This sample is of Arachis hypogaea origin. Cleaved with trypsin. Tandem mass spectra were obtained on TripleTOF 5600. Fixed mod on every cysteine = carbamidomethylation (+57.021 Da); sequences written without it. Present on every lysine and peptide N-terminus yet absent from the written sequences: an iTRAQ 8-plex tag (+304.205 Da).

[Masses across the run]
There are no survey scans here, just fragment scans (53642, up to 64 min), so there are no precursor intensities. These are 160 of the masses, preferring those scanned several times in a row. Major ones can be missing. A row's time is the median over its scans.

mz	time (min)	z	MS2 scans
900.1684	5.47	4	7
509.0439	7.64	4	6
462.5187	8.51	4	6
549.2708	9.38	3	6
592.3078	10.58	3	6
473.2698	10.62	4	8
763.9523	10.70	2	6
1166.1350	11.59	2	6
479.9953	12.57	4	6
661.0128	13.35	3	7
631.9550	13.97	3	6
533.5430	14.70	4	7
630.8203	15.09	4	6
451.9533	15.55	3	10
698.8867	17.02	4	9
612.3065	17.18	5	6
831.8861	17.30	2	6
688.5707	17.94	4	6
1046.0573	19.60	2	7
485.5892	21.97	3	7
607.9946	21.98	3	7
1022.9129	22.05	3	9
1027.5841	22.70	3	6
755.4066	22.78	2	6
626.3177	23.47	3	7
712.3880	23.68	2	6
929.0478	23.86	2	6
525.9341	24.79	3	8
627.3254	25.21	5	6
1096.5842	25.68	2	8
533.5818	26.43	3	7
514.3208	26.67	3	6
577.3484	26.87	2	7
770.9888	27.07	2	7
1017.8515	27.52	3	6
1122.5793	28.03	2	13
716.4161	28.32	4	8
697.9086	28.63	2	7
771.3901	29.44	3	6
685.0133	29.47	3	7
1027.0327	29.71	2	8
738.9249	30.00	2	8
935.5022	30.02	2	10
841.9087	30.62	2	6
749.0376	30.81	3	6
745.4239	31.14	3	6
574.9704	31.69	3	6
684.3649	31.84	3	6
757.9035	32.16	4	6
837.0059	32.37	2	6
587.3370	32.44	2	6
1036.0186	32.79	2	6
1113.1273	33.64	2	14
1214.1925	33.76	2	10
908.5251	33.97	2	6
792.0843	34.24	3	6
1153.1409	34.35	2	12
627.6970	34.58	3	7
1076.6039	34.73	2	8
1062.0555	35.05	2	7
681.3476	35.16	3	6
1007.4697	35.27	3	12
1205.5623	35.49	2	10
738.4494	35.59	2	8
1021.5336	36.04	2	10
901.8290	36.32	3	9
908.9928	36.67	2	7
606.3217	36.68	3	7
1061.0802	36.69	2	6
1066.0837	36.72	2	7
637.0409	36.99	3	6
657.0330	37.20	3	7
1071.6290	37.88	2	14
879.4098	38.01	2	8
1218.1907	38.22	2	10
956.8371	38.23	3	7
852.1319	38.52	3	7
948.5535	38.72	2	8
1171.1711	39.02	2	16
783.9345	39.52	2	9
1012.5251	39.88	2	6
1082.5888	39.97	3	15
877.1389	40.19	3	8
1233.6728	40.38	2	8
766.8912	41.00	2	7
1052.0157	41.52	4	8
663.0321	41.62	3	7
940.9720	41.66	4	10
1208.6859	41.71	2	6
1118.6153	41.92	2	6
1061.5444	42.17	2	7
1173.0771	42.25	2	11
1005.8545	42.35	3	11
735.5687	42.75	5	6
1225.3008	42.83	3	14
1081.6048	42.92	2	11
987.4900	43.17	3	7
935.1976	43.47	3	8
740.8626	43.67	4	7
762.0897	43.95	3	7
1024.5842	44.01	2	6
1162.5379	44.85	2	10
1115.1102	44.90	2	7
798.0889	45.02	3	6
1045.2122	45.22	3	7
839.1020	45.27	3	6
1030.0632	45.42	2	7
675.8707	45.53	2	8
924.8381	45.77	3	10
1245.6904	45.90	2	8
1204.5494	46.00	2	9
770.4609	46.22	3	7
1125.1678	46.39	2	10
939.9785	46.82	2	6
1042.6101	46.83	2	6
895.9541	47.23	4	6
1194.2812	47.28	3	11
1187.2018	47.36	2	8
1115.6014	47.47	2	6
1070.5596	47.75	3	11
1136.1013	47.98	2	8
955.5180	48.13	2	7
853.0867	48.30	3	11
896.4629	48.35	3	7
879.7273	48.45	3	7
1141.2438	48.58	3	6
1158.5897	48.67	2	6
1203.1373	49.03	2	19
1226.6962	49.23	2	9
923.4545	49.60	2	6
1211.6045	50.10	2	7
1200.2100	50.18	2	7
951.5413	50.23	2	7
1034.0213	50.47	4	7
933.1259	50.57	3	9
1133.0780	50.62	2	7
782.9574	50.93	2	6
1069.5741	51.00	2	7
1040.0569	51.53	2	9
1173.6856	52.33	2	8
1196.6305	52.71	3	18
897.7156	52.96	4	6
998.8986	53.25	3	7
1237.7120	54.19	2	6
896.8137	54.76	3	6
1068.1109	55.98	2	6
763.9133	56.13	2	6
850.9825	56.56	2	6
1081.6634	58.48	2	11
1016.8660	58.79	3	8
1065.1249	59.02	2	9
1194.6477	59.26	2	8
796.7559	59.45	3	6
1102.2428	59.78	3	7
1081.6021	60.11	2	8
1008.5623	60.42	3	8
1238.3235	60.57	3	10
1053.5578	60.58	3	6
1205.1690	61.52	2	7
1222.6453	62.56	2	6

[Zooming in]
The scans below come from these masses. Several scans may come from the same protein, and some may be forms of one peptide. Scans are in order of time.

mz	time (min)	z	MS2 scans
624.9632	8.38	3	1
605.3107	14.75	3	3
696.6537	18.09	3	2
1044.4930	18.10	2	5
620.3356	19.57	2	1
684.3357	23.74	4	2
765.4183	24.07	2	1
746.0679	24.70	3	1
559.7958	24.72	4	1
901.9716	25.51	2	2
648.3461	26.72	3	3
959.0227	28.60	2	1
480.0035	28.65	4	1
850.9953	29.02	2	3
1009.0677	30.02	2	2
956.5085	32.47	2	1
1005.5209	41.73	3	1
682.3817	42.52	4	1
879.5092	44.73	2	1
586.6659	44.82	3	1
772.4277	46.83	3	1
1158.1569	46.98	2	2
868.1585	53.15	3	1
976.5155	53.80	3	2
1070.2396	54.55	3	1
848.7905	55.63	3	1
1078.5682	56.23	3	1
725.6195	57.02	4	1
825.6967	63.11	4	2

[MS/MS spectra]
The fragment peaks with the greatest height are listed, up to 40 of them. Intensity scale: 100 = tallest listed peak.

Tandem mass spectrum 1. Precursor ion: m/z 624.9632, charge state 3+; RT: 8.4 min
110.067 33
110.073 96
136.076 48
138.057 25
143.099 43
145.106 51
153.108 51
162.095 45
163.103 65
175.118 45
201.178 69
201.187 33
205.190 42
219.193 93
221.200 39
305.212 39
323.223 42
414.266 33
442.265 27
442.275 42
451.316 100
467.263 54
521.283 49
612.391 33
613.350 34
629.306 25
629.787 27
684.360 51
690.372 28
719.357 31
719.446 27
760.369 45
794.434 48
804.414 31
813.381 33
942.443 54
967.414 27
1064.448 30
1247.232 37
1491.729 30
Explained peaks: 175.118 is y(1) +R, 521.283 is b(2) +SE, 684.360 is b(3) +Y, 813.381 is b(4) +E, 942.443 is b(5) +E, 110.073 is imm H, 136.076 is imm Y, 305.212 is intact tag
Plausible peptides: {"SEYEEHGASYIQR": "good"}

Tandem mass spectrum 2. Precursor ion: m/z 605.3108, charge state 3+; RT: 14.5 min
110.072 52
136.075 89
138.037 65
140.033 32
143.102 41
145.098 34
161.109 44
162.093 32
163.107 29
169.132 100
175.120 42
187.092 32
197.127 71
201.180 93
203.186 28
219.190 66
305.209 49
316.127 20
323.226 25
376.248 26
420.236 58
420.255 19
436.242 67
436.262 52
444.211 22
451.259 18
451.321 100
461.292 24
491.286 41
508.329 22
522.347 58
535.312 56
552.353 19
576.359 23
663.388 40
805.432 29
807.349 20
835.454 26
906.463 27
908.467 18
Explained peaks: 175.120 is y(1) +R, 451.259 is y(3) +YL, 906.463 is y(8), 436.242 is b(1) +M, 535.312 is b(2) +V, 908.467 is b(6), 136.075 is imm Y, 305.209 is intact tag
Plausible peptides: {"MVQSTGAANAQYLR": "good"}

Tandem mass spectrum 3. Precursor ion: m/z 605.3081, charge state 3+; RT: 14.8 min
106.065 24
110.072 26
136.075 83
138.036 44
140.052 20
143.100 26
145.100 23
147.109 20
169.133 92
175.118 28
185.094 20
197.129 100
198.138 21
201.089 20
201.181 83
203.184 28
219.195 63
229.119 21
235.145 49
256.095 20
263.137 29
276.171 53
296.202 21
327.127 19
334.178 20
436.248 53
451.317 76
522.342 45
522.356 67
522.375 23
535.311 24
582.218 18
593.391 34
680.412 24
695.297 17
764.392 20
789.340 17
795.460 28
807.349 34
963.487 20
Explained peaks: 175.118 is y(1) +R, 764.392 is y(6), 963.487 is y(9) +GAA, 436.248 is b(1) +M, 136.075 is imm Y
Plausible peptides: {"MVQSTGAANAQYLR": "good"}

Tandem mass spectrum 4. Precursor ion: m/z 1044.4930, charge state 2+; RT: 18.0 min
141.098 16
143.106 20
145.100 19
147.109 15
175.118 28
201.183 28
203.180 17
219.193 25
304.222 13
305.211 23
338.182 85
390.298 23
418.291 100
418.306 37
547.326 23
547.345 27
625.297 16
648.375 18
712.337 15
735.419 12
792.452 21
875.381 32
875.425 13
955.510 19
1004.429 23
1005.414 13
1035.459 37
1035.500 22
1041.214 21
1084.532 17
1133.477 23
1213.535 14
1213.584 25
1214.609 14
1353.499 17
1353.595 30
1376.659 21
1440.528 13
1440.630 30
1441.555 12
Explained peaks: 175.118 is y(1) +R, 338.182 is y(2) +Y, 625.297 is y(5) +GTE, 712.337 is y(6) +S, 875.381 is y(7) +Y, 1004.429 is y(8) +E, 1133.477 is y(9) +E, 418.291 is b(1) +L, 547.345 is b(2) +E, 648.375 is b(3) +T, 735.419 is b(4) +S, 792.452 is b(5) +G, 955.510 is b(6) +Y, 1084.532 is b(7) +E, 1213.584 is b(8) +E, 1376.659 is b(9) +Y, 390.298 is a(1), 1035.500 is precursor-H2O++, 305.211 is intact tag
Plausible peptides: {"LETSGYEEYSGTEYR": "firm"}

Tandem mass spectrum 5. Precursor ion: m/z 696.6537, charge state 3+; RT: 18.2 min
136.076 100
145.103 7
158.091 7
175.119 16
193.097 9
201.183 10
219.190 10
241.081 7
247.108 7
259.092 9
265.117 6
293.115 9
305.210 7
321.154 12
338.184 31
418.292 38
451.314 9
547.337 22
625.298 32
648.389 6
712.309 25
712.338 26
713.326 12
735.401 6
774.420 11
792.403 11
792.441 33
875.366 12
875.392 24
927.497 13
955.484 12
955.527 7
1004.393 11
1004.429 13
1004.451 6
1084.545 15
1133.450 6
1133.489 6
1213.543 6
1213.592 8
The same neutral mass as scan 4, in a different charge state and at about the same time. Recurring here: that scan's b(8), y(1), y(2), y(5), y(6), y(7), y(8) and y(9).
Explained peaks: 175.119 is y(1) +R, 338.184 is y(2) +Y, 625.298 is y(5) +GTE, 712.338 is y(6) +S, 875.392 is y(7) +Y, 1004.429 is y(8) +E, 1133.489 is y(9) +E, 418.292 is b(1) +L, 547.337 is b(2) +E, 648.389 is b(3) +T, 792.441 is b(5) +SG, 1084.545 is b(7) +YE, 1213.592 is b(8) +E, 158.091 is y(1)-NH3, 321.154 is y(2)-NH3, 774.420 is b(5)-H2O, 241.081 is internal-EE-H2O, 259.092 is internal-EE, 265.117 is internal-YE-CO, 293.115 is internal-YE, 136.076 is imm Y
Plausible peptides: {"LETSGYEEYSGTEYR": "firm"}

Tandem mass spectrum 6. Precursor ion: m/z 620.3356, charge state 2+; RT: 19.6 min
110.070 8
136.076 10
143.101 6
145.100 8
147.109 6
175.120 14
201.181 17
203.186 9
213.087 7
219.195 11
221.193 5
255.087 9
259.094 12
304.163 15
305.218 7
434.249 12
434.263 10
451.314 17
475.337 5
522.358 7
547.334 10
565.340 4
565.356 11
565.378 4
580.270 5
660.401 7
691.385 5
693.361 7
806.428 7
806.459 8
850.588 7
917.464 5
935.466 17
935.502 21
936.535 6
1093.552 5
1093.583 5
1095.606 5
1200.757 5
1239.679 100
Explained peaks: 175.120 is y(1) +R, 304.163 is y(2) +E, 580.270 is y(4) +FE, 693.361 is y(5) +I, 806.428 is y(6) +I, 434.249 is b(1) +E, 547.334 is b(2) +I, 936.535 is b(5) +IFE, 1239.679 is precursor
Plausible peptides: {"EIIFEER": "firm"}

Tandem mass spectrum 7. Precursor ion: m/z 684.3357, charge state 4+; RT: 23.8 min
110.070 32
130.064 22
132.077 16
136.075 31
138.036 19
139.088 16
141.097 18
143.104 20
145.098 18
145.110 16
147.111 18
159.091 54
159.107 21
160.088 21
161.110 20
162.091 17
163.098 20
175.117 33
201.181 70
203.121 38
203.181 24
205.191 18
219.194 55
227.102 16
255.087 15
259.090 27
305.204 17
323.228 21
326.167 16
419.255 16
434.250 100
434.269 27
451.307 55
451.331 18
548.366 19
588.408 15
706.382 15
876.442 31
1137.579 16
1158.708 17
Explained peaks: 548.366 is y(2) +PK, 434.250 is b(1) +E, 159.091 is imm W
Plausible peptides: {"EPENWDEEEDGIWRPPK": "tentative"}

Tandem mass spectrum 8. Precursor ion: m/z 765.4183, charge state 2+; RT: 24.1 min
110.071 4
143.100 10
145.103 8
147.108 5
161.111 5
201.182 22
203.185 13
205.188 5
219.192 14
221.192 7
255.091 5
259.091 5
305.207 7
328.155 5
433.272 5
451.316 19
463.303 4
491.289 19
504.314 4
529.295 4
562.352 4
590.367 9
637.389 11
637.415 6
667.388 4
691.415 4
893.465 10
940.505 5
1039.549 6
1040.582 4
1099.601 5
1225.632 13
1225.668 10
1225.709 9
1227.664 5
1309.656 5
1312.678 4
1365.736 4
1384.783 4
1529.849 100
Explained peaks: 451.316 is y(1) +K, 637.389 is y(2) +W, 940.505 is y(5) +TSD, 491.289 is b(1) +W, 590.367 is b(2) +V, 691.415 is b(3) +T, 893.465 is b(5) +SD, 463.303 is a(1), 1529.849 is precursor
Plausible peptides: {"WVTSDWK": "firm"}

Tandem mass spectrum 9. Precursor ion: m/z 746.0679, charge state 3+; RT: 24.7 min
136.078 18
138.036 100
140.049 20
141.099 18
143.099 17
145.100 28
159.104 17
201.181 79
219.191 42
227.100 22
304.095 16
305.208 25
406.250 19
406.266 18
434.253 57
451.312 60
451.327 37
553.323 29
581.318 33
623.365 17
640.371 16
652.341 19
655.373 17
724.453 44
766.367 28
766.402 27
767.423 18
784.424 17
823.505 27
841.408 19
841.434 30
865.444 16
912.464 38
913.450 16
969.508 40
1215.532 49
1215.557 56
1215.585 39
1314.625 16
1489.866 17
Explained peaks: 451.312 is y(1) +K, 724.453 is y(4) +SSV, 823.505 is y(5) +V, 406.266 is b(1) +T, 553.323 is b(2) +F, 640.371 is b(3) +S, 784.424 is b(5) +GS, 841.434 is b(6) +G, 912.464 is b(7) +A, 969.508 is b(8) +G, 1215.557 is b(10) +MD, 1314.625 is b(11) +V, 766.402 is b(5)-H2O, 304.095 is internal-GMD
Plausible peptides: {"TFSGSGAGMDVVVSSVK": "firm"}

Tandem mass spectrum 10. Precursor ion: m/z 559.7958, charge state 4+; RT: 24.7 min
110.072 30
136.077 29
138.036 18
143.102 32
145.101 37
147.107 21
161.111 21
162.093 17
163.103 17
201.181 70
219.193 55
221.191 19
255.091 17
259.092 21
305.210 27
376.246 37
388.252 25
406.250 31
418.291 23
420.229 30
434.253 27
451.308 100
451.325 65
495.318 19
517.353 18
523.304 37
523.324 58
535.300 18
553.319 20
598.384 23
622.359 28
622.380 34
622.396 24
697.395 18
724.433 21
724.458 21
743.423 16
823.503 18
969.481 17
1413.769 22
Same neutral mass as scan 9, at another charge and at about the same time. Recurring here: scan 9's b(2), y(4) and y(5).
Explained peaks: 451.325 is y(1) +K, 724.458 is y(4) +SSV, 823.503 is y(5) +V, 553.319 is b(2) +TF, 697.395 is b(4) +SG, 969.481 is b(8), 622.359 is b(3)-H2O, 305.210 is intact tag
Plausible peptides: {"TFSGSGAGMDVVVSSVK": "good"}

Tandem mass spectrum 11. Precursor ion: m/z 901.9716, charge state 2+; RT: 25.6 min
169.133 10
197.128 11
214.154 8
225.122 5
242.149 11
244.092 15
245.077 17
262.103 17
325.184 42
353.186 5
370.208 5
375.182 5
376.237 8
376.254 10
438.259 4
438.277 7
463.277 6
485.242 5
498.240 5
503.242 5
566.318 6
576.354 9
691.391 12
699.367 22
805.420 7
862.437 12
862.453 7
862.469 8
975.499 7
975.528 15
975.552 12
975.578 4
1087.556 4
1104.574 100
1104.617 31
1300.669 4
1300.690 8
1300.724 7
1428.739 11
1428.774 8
Explained peaks: 262.103 is y(2) +QD, 375.182 is y(3) +I, 503.242 is y(4) +Q, 699.367 is y(6) +PV, 376.254 is b(1) +A, 463.277 is b(2) +S, 576.354 is b(3) +I, 691.391 is b(4) +D, 805.420 is b(5) +N, 862.453 is b(6) +G, 975.552 is b(7) +L, 1104.574 is b(8) +E, 1300.690 is b(10) +PV, 1428.774 is b(11) +Q, 244.092 is y(2)-H2O, 245.077 is y(2)-NH3, 485.242 is y(4)-H2O, 1087.556 is b(8)-NH3, 169.133 is internal-PV-CO, 197.128 is internal-PV, 214.154 is internal-QI-CO, 242.149 is internal-QI, 325.184 is internal-PVQ, 370.208 is internal-QIQ
Plausible peptides: {"ASIDNGLEPVQIQD": "firm"}

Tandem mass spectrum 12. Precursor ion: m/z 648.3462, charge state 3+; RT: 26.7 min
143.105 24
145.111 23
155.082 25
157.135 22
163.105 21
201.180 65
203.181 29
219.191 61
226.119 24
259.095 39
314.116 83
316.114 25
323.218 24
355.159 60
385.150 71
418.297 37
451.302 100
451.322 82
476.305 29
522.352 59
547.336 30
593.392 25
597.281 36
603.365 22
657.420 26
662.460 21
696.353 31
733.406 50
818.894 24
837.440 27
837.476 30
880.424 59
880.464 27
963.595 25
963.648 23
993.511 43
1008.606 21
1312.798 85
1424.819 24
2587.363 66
Explained peaks: 451.322 is y(1) +K, 522.352 is y(2) +A, 593.392 is y(3) +A, 837.476 is y(5) +DE, 418.297 is b(1) +L, 547.336 is b(2) +E, 733.406 is b(4) +AD, 880.424 is b(5) +M(ox), 993.511 is b(6) +L, 316.114 is internal-EAD
Plausible peptides: {"LEADM(ox)LLDEAAK": "firm"}

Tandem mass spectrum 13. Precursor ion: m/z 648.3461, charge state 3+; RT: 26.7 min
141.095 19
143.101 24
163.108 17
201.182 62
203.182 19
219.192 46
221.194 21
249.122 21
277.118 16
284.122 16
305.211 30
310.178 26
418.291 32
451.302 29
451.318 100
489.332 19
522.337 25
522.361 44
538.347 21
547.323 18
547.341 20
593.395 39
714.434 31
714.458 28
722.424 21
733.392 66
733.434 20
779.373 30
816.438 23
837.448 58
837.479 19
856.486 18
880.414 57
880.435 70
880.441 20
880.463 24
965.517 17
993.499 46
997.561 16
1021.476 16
The same precursor as scan 12 and at about the same time. The peaks in common include that scan's b(1), b(2), b(4), b(5), y(1), y(2) and y(3).
Explained peaks: 451.318 is y(1) +K, 522.361 is y(2) +A, 593.395 is y(3) +A, 722.424 is y(4) +E, 837.448 is y(5) +D, 418.291 is b(1) +L, 547.341 is b(2) +E, 733.392 is b(4) +AD, 880.441 is b(5) +M(ox), 816.438 is b(5)-CH4SO, 305.211 is intact tag
Plausible peptides: {"LEADM(ox)LLDEAAK": "firm"}

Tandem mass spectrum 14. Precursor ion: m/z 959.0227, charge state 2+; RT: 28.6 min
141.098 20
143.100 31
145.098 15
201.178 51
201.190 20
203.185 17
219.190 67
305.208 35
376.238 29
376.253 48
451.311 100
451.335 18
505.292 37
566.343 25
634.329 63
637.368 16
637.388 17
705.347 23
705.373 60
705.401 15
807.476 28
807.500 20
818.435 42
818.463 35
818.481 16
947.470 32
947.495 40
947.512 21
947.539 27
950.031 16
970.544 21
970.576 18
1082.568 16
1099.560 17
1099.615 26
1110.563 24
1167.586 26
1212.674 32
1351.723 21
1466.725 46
Explained peaks: 451.311 is y(1) +K, 566.343 is y(2) +D, 637.388 is y(3) +A, 807.476 is y(5) +GL, 970.544 is y(6) +Y, 1099.615 is y(7) +E, 1212.674 is y(8) +I, 376.253 is b(1) +A, 505.292 is b(2) +E, 634.329 is b(3) +E, 705.373 is b(4) +A, 818.463 is b(5) +I, 947.495 is b(6) +E, 1110.563 is b(7) +Y, 1167.586 is b(8) +G, 1351.723 is b(10) +LA, 1466.725 is b(11) +D, 1082.568 is y(7)-NH3, 950.031 is precursor-H2O++
Plausible peptides: {"AEEAIEYGLADK": "firm"}

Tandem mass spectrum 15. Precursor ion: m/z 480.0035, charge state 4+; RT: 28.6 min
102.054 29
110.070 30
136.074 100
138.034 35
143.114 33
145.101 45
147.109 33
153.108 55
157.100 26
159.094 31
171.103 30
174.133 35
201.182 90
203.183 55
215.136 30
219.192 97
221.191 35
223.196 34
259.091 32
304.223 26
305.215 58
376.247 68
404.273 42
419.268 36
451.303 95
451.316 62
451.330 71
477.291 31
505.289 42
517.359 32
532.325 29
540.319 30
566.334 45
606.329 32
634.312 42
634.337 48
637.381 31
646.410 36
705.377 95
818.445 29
Same neutral mass as scan 14, at another charge and at about the same time. Recurring here: that scan's b(1), b(2), b(3), b(4), b(5), y(1), y(2) and y(3).
Explained peaks: 451.316 is y(1) +K, 566.334 is y(2) +D, 637.381 is y(3) +A, 376.247 is b(1) +A, 505.289 is b(2) +E, 634.337 is b(3) +E, 705.377 is b(4) +A, 818.445 is b(5) +I, 477.291 is a(2), 606.329 is a(3), 102.054 is imm E, 136.074 is imm Y
Plausible peptides: {"AEEAIEYGLADK": "firm"}

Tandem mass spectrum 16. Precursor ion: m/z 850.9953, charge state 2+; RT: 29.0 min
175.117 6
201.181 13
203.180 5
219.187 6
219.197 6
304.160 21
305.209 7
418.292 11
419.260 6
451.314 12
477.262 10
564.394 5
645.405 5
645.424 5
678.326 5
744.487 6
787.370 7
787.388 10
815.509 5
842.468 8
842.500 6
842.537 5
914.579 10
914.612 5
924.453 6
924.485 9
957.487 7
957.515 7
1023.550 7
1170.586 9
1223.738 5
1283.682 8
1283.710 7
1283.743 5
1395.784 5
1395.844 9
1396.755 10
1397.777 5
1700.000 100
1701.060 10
Explained peaks: 175.117 is y(1) +R, 304.160 is y(2) +E, 787.388 is y(7), 957.487 is y(9) +AV, 1170.586 is y(11) +NV, 1283.682 is y(12) +I, 418.292 is b(1) +L, 645.424 is b(3) +IN, 744.487 is b(4) +V, 815.509 is b(5) +A, 914.579 is b(6) +V, 842.468 is precursor-NH3++, 305.209 is intact tag
Plausible peptides: {"LINVAVPGTIDER": "firm"}

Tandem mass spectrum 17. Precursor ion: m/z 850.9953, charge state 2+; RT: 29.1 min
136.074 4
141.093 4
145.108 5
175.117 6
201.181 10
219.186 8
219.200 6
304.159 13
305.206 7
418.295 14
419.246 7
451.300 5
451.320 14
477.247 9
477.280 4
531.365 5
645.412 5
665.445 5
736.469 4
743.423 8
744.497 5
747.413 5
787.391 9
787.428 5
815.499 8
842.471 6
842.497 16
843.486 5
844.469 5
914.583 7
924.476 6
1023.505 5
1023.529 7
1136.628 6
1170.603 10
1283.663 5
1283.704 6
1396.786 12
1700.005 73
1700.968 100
The same precursor as scan 16 and at about the same time. The peaks in common include that scan's b(3), b(4), b(6), y(1), y(2), y(7), y(11) and y(12).
Explained peaks: 175.117 is y(1) +R, 304.159 is y(2) +E, 787.391 is y(7), 1170.603 is y(11), 1283.704 is y(12) +I, 418.295 is b(1) +L, 645.412 is b(3) +IN, 744.497 is b(4) +V, 914.583 is b(6) +AV, 842.471 is precursor-NH3++, 1700.968 is precursor
Plausible peptides: {"LINVAVPGTIDER": "firm"}

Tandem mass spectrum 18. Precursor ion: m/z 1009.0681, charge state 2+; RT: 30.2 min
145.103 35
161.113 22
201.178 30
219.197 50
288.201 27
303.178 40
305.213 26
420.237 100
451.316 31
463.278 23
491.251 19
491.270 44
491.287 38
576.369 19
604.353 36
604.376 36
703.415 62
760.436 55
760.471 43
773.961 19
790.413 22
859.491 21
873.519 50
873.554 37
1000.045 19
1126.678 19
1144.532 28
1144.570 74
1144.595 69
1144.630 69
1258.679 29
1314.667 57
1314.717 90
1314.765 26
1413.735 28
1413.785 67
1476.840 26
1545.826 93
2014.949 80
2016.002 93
Explained peaks: 303.178 is y(2) +QR, 790.413 is y(7), 1144.595 is y(11), 1314.717 is y(13) +GL, 1413.785 is y(14) +V, 420.237 is b(1) +D, 491.270 is b(2) +A, 604.353 is b(3) +I, 703.415 is b(4) +V, 760.436 is b(5) +G, 873.519 is b(6) +L, 1126.678 is b(9) +PGV, 463.278 is a(2), 576.369 is a(3), 1000.045 is precursor-H2O++, 305.213 is intact tag
Plausible peptides: {"DAIVGLPGVTGLSTEQR": "firm"}

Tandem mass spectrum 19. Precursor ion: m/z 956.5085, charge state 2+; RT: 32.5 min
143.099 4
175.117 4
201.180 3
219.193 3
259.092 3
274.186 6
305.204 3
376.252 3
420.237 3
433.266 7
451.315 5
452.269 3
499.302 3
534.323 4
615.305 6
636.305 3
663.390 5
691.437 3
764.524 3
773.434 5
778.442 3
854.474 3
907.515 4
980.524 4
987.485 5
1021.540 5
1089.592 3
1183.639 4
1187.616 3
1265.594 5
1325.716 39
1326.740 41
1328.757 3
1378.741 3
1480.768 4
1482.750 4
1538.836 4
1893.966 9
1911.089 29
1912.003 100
Explained peaks: 175.117 is y(1) +R, 274.186 is y(2) +V, 615.305 is y(5) +PDE, 987.485 is y(9), 1265.594 is y(11) +MF, 433.266 is b(1) +Q, 534.323 is b(2) +T, 778.442 is b(4) +LM, 907.515 is b(5)-H2O, 1912.003 is precursor
Plausible peptides: {"QTLMFSATIPDEVR": "good"}

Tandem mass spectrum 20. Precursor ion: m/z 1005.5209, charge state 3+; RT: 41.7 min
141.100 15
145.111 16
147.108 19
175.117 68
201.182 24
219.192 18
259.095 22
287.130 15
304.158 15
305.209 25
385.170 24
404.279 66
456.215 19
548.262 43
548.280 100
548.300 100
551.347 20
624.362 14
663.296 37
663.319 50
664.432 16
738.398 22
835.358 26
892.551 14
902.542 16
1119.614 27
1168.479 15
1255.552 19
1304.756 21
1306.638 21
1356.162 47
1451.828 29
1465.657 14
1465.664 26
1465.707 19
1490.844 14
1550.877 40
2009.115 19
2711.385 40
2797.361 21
Explained peaks: none made
Plausible peptides: no reliable match

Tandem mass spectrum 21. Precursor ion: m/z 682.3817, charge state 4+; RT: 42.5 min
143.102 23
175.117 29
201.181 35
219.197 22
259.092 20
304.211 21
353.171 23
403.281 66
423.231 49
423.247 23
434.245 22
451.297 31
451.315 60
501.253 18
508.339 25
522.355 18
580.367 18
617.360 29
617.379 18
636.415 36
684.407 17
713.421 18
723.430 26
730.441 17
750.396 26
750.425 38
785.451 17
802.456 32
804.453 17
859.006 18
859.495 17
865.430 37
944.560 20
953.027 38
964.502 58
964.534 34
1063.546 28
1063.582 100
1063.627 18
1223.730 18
Explained peaks: 451.315 is y(1) +K, 508.339 is y(2) +G, 723.430 is y(5) +SGA, 802.456 is b(13)++, 859.006 is b(14)++ +L, 953.027 is b(16)++ +MG
Plausible peptides: {"EVTGAFRPGVLTALMGVSGAGK": "good"}

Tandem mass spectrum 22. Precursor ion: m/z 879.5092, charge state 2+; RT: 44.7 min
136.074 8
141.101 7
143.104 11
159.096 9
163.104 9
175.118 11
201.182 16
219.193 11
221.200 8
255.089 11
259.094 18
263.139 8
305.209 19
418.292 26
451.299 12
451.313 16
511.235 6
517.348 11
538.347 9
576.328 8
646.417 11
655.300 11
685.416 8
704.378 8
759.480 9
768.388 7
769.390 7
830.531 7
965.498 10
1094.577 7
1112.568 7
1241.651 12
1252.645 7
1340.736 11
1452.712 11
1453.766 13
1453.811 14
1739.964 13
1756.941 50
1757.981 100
Explained peaks: 451.313 is y(1) +K, 538.347 is y(2) +S, 685.416 is y(3) +F, 1241.651 is y(8), 1340.736 is y(9) +V, 418.292 is b(1) +L, 646.417 is b(3) +VE, 759.480 is b(4) +L, 830.531 is b(5) +A, 305.209 is intact tag
Plausible peptides: {"LVELANEFSK": "firm"}

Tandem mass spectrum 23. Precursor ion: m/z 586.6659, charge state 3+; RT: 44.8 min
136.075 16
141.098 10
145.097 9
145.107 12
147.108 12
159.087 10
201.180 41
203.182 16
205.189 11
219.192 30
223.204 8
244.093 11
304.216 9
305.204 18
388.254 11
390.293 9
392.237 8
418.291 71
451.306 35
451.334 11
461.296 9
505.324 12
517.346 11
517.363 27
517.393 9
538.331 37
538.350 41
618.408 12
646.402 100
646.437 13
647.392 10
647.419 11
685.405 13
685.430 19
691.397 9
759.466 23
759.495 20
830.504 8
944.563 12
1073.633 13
The same neutral mass as scan 22, at another charge and at about the same time. Shared peaks include that scan's b(1), b(3), b(4), y(2) and y(3).
Explained peaks: 538.350 is y(2) +SK, 685.430 is y(3) +F, 418.291 is b(1) +L, 517.363 is b(2) +V, 646.402 is b(3) +E, 759.495 is b(4) +L, 944.563 is b(6) +AN, 1073.633 is b(7) +E, 618.408 is a(3), 244.093 is internal-NE
Plausible peptides: {"LVELANEFSK": "firm"}

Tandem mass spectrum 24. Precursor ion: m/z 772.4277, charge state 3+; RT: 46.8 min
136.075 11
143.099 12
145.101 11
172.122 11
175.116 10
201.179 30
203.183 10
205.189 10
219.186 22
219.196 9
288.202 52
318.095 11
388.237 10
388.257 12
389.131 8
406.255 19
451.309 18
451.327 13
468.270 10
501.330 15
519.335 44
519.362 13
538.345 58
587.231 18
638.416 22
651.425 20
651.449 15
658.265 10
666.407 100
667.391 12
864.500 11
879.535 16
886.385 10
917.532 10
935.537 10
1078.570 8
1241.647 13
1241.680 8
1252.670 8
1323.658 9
Explained peaks: 451.309 is y(1) +K, 538.345 is y(2) +S, 651.425 is y(3) +L, 879.535 is y(5) +DL, 406.255 is b(1) +T, 519.335 is b(2) +L, 666.407 is b(3) +F, 864.500 is b(5) +PT, 935.537 is b(6) +A, 1323.658 is b(10), 501.330 is b(2)-H2O, 917.532 is b(6)-H2O, 638.416 is a(3)
Plausible peptides: {"TLFPTASDDALDLLSK": "firm"}

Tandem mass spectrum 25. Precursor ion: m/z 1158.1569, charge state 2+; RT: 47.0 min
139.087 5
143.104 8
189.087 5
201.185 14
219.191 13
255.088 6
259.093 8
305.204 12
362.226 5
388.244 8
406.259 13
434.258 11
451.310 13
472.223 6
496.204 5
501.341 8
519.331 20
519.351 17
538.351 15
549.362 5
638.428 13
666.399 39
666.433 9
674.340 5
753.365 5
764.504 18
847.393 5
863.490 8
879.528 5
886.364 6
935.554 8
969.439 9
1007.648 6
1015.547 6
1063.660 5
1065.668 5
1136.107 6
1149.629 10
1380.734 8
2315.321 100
The same neutral mass as scan 24, at another charge and at about the same time. Recurring here: scan 24's b(1), b(3), b(6), y(1), y(2) and y(5).
Explained peaks: 451.310 is y(1) +K, 538.351 is y(2) +S, 764.504 is y(4) +LL, 879.528 is y(5) +D, 1063.660 is y(7) +AL, 1380.734 is y(10) +SDD, 406.259 is b(1) +T, 519.351 is b(2) +L, 666.399 is b(3) +F, 935.554 is b(6) +PTA, 501.341 is b(2)-H2O, 638.428 is a(3), 1149.629 is precursor-NH3++
Plausible peptides: {"TLFPTASDDALDLLSK": "firm"}

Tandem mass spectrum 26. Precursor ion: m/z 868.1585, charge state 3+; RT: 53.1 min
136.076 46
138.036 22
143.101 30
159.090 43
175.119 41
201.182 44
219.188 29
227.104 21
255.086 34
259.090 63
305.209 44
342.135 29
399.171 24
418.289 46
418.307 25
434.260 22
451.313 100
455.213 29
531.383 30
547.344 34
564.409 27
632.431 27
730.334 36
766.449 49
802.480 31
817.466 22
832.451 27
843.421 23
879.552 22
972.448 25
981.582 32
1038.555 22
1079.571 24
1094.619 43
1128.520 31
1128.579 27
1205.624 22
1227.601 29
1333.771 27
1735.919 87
Explained peaks: 451.313 is y(1) +K, 564.409 is y(2) +L, 434.260 is b(1) +E, 547.344 is b(2) +L, 981.582 is b(6), 802.480 is y(13)-H2O++
Plausible peptides: {"ELFSSILLAGGTASMQQLK": "good"}

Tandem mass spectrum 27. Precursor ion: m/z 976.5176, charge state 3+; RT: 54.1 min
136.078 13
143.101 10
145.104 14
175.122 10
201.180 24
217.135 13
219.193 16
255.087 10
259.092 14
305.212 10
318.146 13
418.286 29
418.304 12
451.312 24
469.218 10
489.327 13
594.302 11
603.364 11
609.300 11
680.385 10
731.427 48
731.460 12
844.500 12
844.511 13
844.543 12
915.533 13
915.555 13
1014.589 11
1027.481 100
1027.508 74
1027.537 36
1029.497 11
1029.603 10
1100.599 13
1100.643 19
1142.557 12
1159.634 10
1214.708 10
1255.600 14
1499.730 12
Explained peaks: 175.122 is y(1) +R, 469.218 is y(3) +YM, 1027.508 is y(8), 1255.600 is y(10) +ID, 1499.730 is y(12) +PF, 418.304 is b(1) +L, 489.327 is b(2) +A, 731.427 is b(4) +NQ, 844.511 is b(5) +I, 915.555 is b(6) +A, 1029.603 is b(8) +GG, 1100.643 is b(9) +A, 318.146 is internal-PGY, 136.078 is imm Y, 305.212 is intact tag
Plausible peptides: {"LANQIAGGALQSPFIDPGYLQYMR": "firm"}

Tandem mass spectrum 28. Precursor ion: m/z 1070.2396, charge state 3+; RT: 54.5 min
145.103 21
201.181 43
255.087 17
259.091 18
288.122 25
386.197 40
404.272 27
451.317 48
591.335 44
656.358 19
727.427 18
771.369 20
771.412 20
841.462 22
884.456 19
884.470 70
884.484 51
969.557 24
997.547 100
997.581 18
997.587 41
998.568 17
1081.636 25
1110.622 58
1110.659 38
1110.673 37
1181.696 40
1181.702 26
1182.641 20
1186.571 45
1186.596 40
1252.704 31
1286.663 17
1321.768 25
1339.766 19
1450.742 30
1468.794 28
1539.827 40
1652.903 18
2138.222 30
Explained peaks: 451.317 is y(1) +K, 727.427 is y(3) +FE, 841.462 is y(4) +N, 1186.596 is y(7) +SEE, 656.358 is b(3) +VHD, 386.197 is b(4)++ +D, 884.484 is b(5) +L, 997.547 is b(6) +L, 1110.659 is b(7) +L, 1181.696 is b(8) +A, 591.335 is b(8)++, 1252.704 is b(9) +A, 1339.766 is b(10) +S, 1468.794 is b(11) +E, 1539.827 is b(12) +A, 1652.903 is b(13) +L, 969.557 is a(6), 259.091 is internal-EE
Plausible peptides: {"VHDDLLLAASEALAAQVSEENFEK isolated at M+1": "good"}

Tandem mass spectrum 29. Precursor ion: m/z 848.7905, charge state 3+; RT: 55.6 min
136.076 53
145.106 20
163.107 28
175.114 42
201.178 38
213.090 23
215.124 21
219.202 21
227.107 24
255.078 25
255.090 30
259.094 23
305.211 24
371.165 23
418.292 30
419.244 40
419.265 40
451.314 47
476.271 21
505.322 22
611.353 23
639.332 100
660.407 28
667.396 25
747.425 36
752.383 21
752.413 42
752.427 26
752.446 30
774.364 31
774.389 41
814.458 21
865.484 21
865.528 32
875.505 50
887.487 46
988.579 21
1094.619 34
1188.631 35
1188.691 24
Explained peaks: 660.407 is y(6), 747.425 is y(7) +S, 875.505 is y(8) +Q, 988.579 is y(9) +L, 476.271 is b(2) +GN, 639.332 is b(3) +Y, 752.427 is b(4) +L, 1094.619 is b(7) +LTQ, 611.353 is a(3), 136.076 is imm Y, 305.211 is intact tag
Plausible peptides: {"GNYLLTQYVAELQSSVVTVR": "good"}

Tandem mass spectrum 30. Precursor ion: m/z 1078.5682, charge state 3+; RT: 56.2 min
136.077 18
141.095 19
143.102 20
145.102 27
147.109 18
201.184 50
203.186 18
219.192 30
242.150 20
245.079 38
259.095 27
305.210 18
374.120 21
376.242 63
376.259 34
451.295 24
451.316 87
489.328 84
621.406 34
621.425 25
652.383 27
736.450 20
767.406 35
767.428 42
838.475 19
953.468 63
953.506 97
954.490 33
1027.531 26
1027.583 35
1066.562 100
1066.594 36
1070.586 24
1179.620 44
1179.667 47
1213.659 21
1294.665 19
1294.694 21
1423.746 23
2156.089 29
Explained peaks: 451.316 is y(1) +K, 621.425 is y(3) +GL, 736.450 is y(4) +D, 1027.583 is y(6) +YQ, 1213.659 is y(7) +W, 376.259 is b(1) +A, 489.328 is b(2) +L, 767.428 is b(4) +YD, 838.475 is b(5) +A, 953.506 is b(6) +D, 1066.562 is b(7) +L, 1179.667 is b(8) +L, 1294.694 is b(9) +D, 1423.746 is b(10) +E, 242.150 is internal-LQ, 245.079 is internal-DE, 259.095 is internal-EE, 374.120 is internal-DEE, 136.077 is imm Y
Plausible peptides: {"ALYDADLLDEENILQWYQDGLK": "firm"}

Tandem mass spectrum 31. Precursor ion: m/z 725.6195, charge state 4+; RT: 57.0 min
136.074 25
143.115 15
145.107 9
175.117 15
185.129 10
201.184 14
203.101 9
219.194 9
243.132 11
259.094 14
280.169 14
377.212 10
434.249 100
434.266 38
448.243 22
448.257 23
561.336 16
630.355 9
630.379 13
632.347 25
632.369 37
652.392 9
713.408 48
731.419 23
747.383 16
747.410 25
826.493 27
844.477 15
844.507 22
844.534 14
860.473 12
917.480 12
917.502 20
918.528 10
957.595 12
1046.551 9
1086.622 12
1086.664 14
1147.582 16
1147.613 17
Explained peaks: 175.117 is y(1) +R, 377.212 is y(3) +TT, 448.257 is y(4) +A, 561.336 is y(5) +I, 632.369 is y(6) +A, 747.410 is y(7) +D, 860.473 is y(8) +I, 917.502 is y(9) +G, 1046.551 is y(10) +E, 1147.582 is y(11) +T, 434.249 is b(1) +E, 630.379 is b(3) +PV, 731.419 is b(4) +T, 844.507 is b(5) +L, 957.595 is b(6) +L, 1086.622 is b(7) +E, 713.408 is b(4)-H2O, 826.493 is b(5)-H2O, 185.129 is internal-AI, 203.101 is internal-TT, 243.132 is internal-LE, 136.074 is imm Y
Plausible peptides: {"EPVTLLEYSMNAVTEGIDAIATTR isolated at M+1": "tentative", "EPVTLLEYSMN(deam)AVTEGIDAIATTR": "tentative"}
The 1 Da shift has two readings: isotope or deamidation.

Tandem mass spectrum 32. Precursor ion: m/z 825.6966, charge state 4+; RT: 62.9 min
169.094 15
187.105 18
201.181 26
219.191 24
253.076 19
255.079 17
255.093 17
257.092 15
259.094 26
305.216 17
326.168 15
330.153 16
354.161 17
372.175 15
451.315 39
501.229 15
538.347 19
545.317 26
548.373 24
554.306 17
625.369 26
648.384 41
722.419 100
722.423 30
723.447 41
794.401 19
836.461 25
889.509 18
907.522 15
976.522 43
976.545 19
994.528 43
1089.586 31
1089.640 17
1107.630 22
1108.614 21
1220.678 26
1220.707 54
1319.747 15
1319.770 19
Explained peaks: 451.315 is y(1) +K, 538.347 is y(2) +S, 722.423 is y(4) +PS, 648.384 is b(3) +TLE, 836.461 is b(5) +ST, 994.528 is b(7) +AS, 1107.630 is b(8) +L, 1220.707 is b(9) +I, 1319.770 is b(10) +V, 976.522 is b(7)-H2O, 354.161 is internal-EIE-H2O, 372.175 is internal-EIE
Plausible peptides: {"TLESTASLIVSEIEEIGVDSSIPSSK": "good"}

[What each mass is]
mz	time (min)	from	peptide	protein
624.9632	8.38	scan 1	SEYEEHGASYIQR	Actin-related protein 4 (A0A444XDK0)
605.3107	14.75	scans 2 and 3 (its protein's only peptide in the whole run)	MVQSTGAANAQYLR	ABC-type xenobiotic transporter (A0A445BCC1) (rests on one peptide)
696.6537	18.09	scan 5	LETSGYEEYSGTEYR	DUF5110 domain-containing protein (A0A444WVB5)
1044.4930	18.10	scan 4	LETSGYEEYSGTEYR	DUF5110 domain-containing protein (A0A444WVB5)
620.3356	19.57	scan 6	EIIFEER	Calreticulin (A0A444ZR01)
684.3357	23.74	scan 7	EPENWDEEEDGIWRPPK (uncertain)	Calreticulin (A0A444ZR01), if the peptide is right
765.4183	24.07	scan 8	WVTSDWK	Calreticulin (A0A444ZR01)
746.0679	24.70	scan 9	TFSGSGAGMDVVVSSVK	2-isopropylmalate synthase (A0A444XTV0)
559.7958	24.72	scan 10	TFSGSGAGMDVVVSSVK	2-isopropylmalate synthase (A0A444XTV0)
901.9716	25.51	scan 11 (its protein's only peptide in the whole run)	ASIDNGLEPVQIQD	Uncharacterized protein (A0A445CYG4) (rests on one peptide)
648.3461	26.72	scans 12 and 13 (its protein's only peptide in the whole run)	LEADM(ox)LLDEAAK	DJ-1/PfpI domain-containing protein (A0A445CI93) (rests on one peptide)
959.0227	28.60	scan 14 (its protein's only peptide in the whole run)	AEEAIEYGLADK	ATP-dependent Clp protease proteolytic subunit (A0A445BF63) (rests on one peptide)
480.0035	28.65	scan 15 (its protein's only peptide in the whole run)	AEEAIEYGLADK	ATP-dependent Clp protease proteolytic subunit (A0A445BF63) (rests on one peptide)
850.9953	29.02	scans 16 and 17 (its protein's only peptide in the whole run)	LINVAVPGTIDER	Uncharacterized protein (A0A444YFW6) (rests on one peptide)
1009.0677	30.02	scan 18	DAIVGLPGVTGLSTEQR	ABC transporter G family member (A0A444Y907)
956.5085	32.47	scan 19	QTLMFSATIPDEVR	ATP-dependent RNA helicase (A0A445C1K7)
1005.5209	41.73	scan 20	unassigned	-
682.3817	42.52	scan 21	EVTGAFRPGVLTALMGVSGAGK	ABC transporter G family member (A0A444Y907)
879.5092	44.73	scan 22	LVELANEFSK	ATP-dependent RNA helicase (A0A445C1K7)
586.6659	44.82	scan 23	LVELANEFSK	ATP-dependent RNA helicase (A0A445C1K7)
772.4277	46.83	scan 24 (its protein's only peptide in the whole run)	TLFPTASDDALDLLSK	Protein kinase domain-containing protein (A0A445DND9) (rests on one peptide)
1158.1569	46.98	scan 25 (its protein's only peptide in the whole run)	TLFPTASDDALDLLSK	Protein kinase domain-containing protein (A0A445DND9) (rests on one peptide)
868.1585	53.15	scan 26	ELFSSILLAGGTASMQQLK	Actin-related protein 4 (A0A444XDK0)
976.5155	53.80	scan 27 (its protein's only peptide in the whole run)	LANQIAGGALQSPFIDPGYLQYMR	PUM-HD domain-containing protein (A0A445BVE3) (rests on one peptide)
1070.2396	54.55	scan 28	VHDDLLLAASEALAAQVSEENFEK isolated at M+1	ABC transporter G family member (A0A444Y907)
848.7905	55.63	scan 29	GNYLLTQYVAELQSSVVTVR	DUF5110 domain-containing protein (A0A444WVB5)
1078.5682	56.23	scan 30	ALYDADLLDEENILQWYQDGLK	Methionyl-tRNA formyltransferase (A0A444YZ54)
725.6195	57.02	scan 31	EPVTLLEYSMNAVTEGIDAIATTR isolated at M+1 (uncertain)	2-isopropylmalate synthase (A0A444XTV0)
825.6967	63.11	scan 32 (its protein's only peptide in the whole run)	TLESTASLIVSEIEEIGVDSSIPSSK	Potassium transporter (A0A444YRW4) (rests on one peptide)

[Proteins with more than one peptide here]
- Scans 1 and 26: 2 peptides of Actin-related protein 4 (Ahy_B09g095325, A0A444XDK0). These scans cover residues 353-371 and 424-436 of its 439 residues.
- Scans 4, 5 and 29: 2 peptides of DUF5110 domain-containing protein (Ahy_Scaffold1g107315, A0A444WVB5). These scans cover residues 700-719 and 842-856 of its 1038 residues.
- Scans 6 and 8: 2 peptides of Calreticulin (Ahy_B04g073638, A0A444ZR01). These scans cover residues 29-35 and 44-50 of its 440 residues. Scan 7 may belong here too.
- Scans 9, 10 and 31: 2 peptides of 2-isopropylmalate synthase (Ahy_B09g099473, A0A444XTV0). These scans cover residues 546-569 and 592-608 of its 710 residues.
- Scans 18, 21 and 28: 3 peptides of ABC transporter G family member (Ahy_B08g094432, A0A444Y907). These scans cover residues 881-902, 992-1008 and 1893-1916 of its 2328 residues.
- Scans 19, 22 and 23: 2 peptides of ATP-dependent RNA helicase (Ahy_A08g041084, A0A445C1K7). These scans cover residues 445-458 and 687-696 of its 725 residues.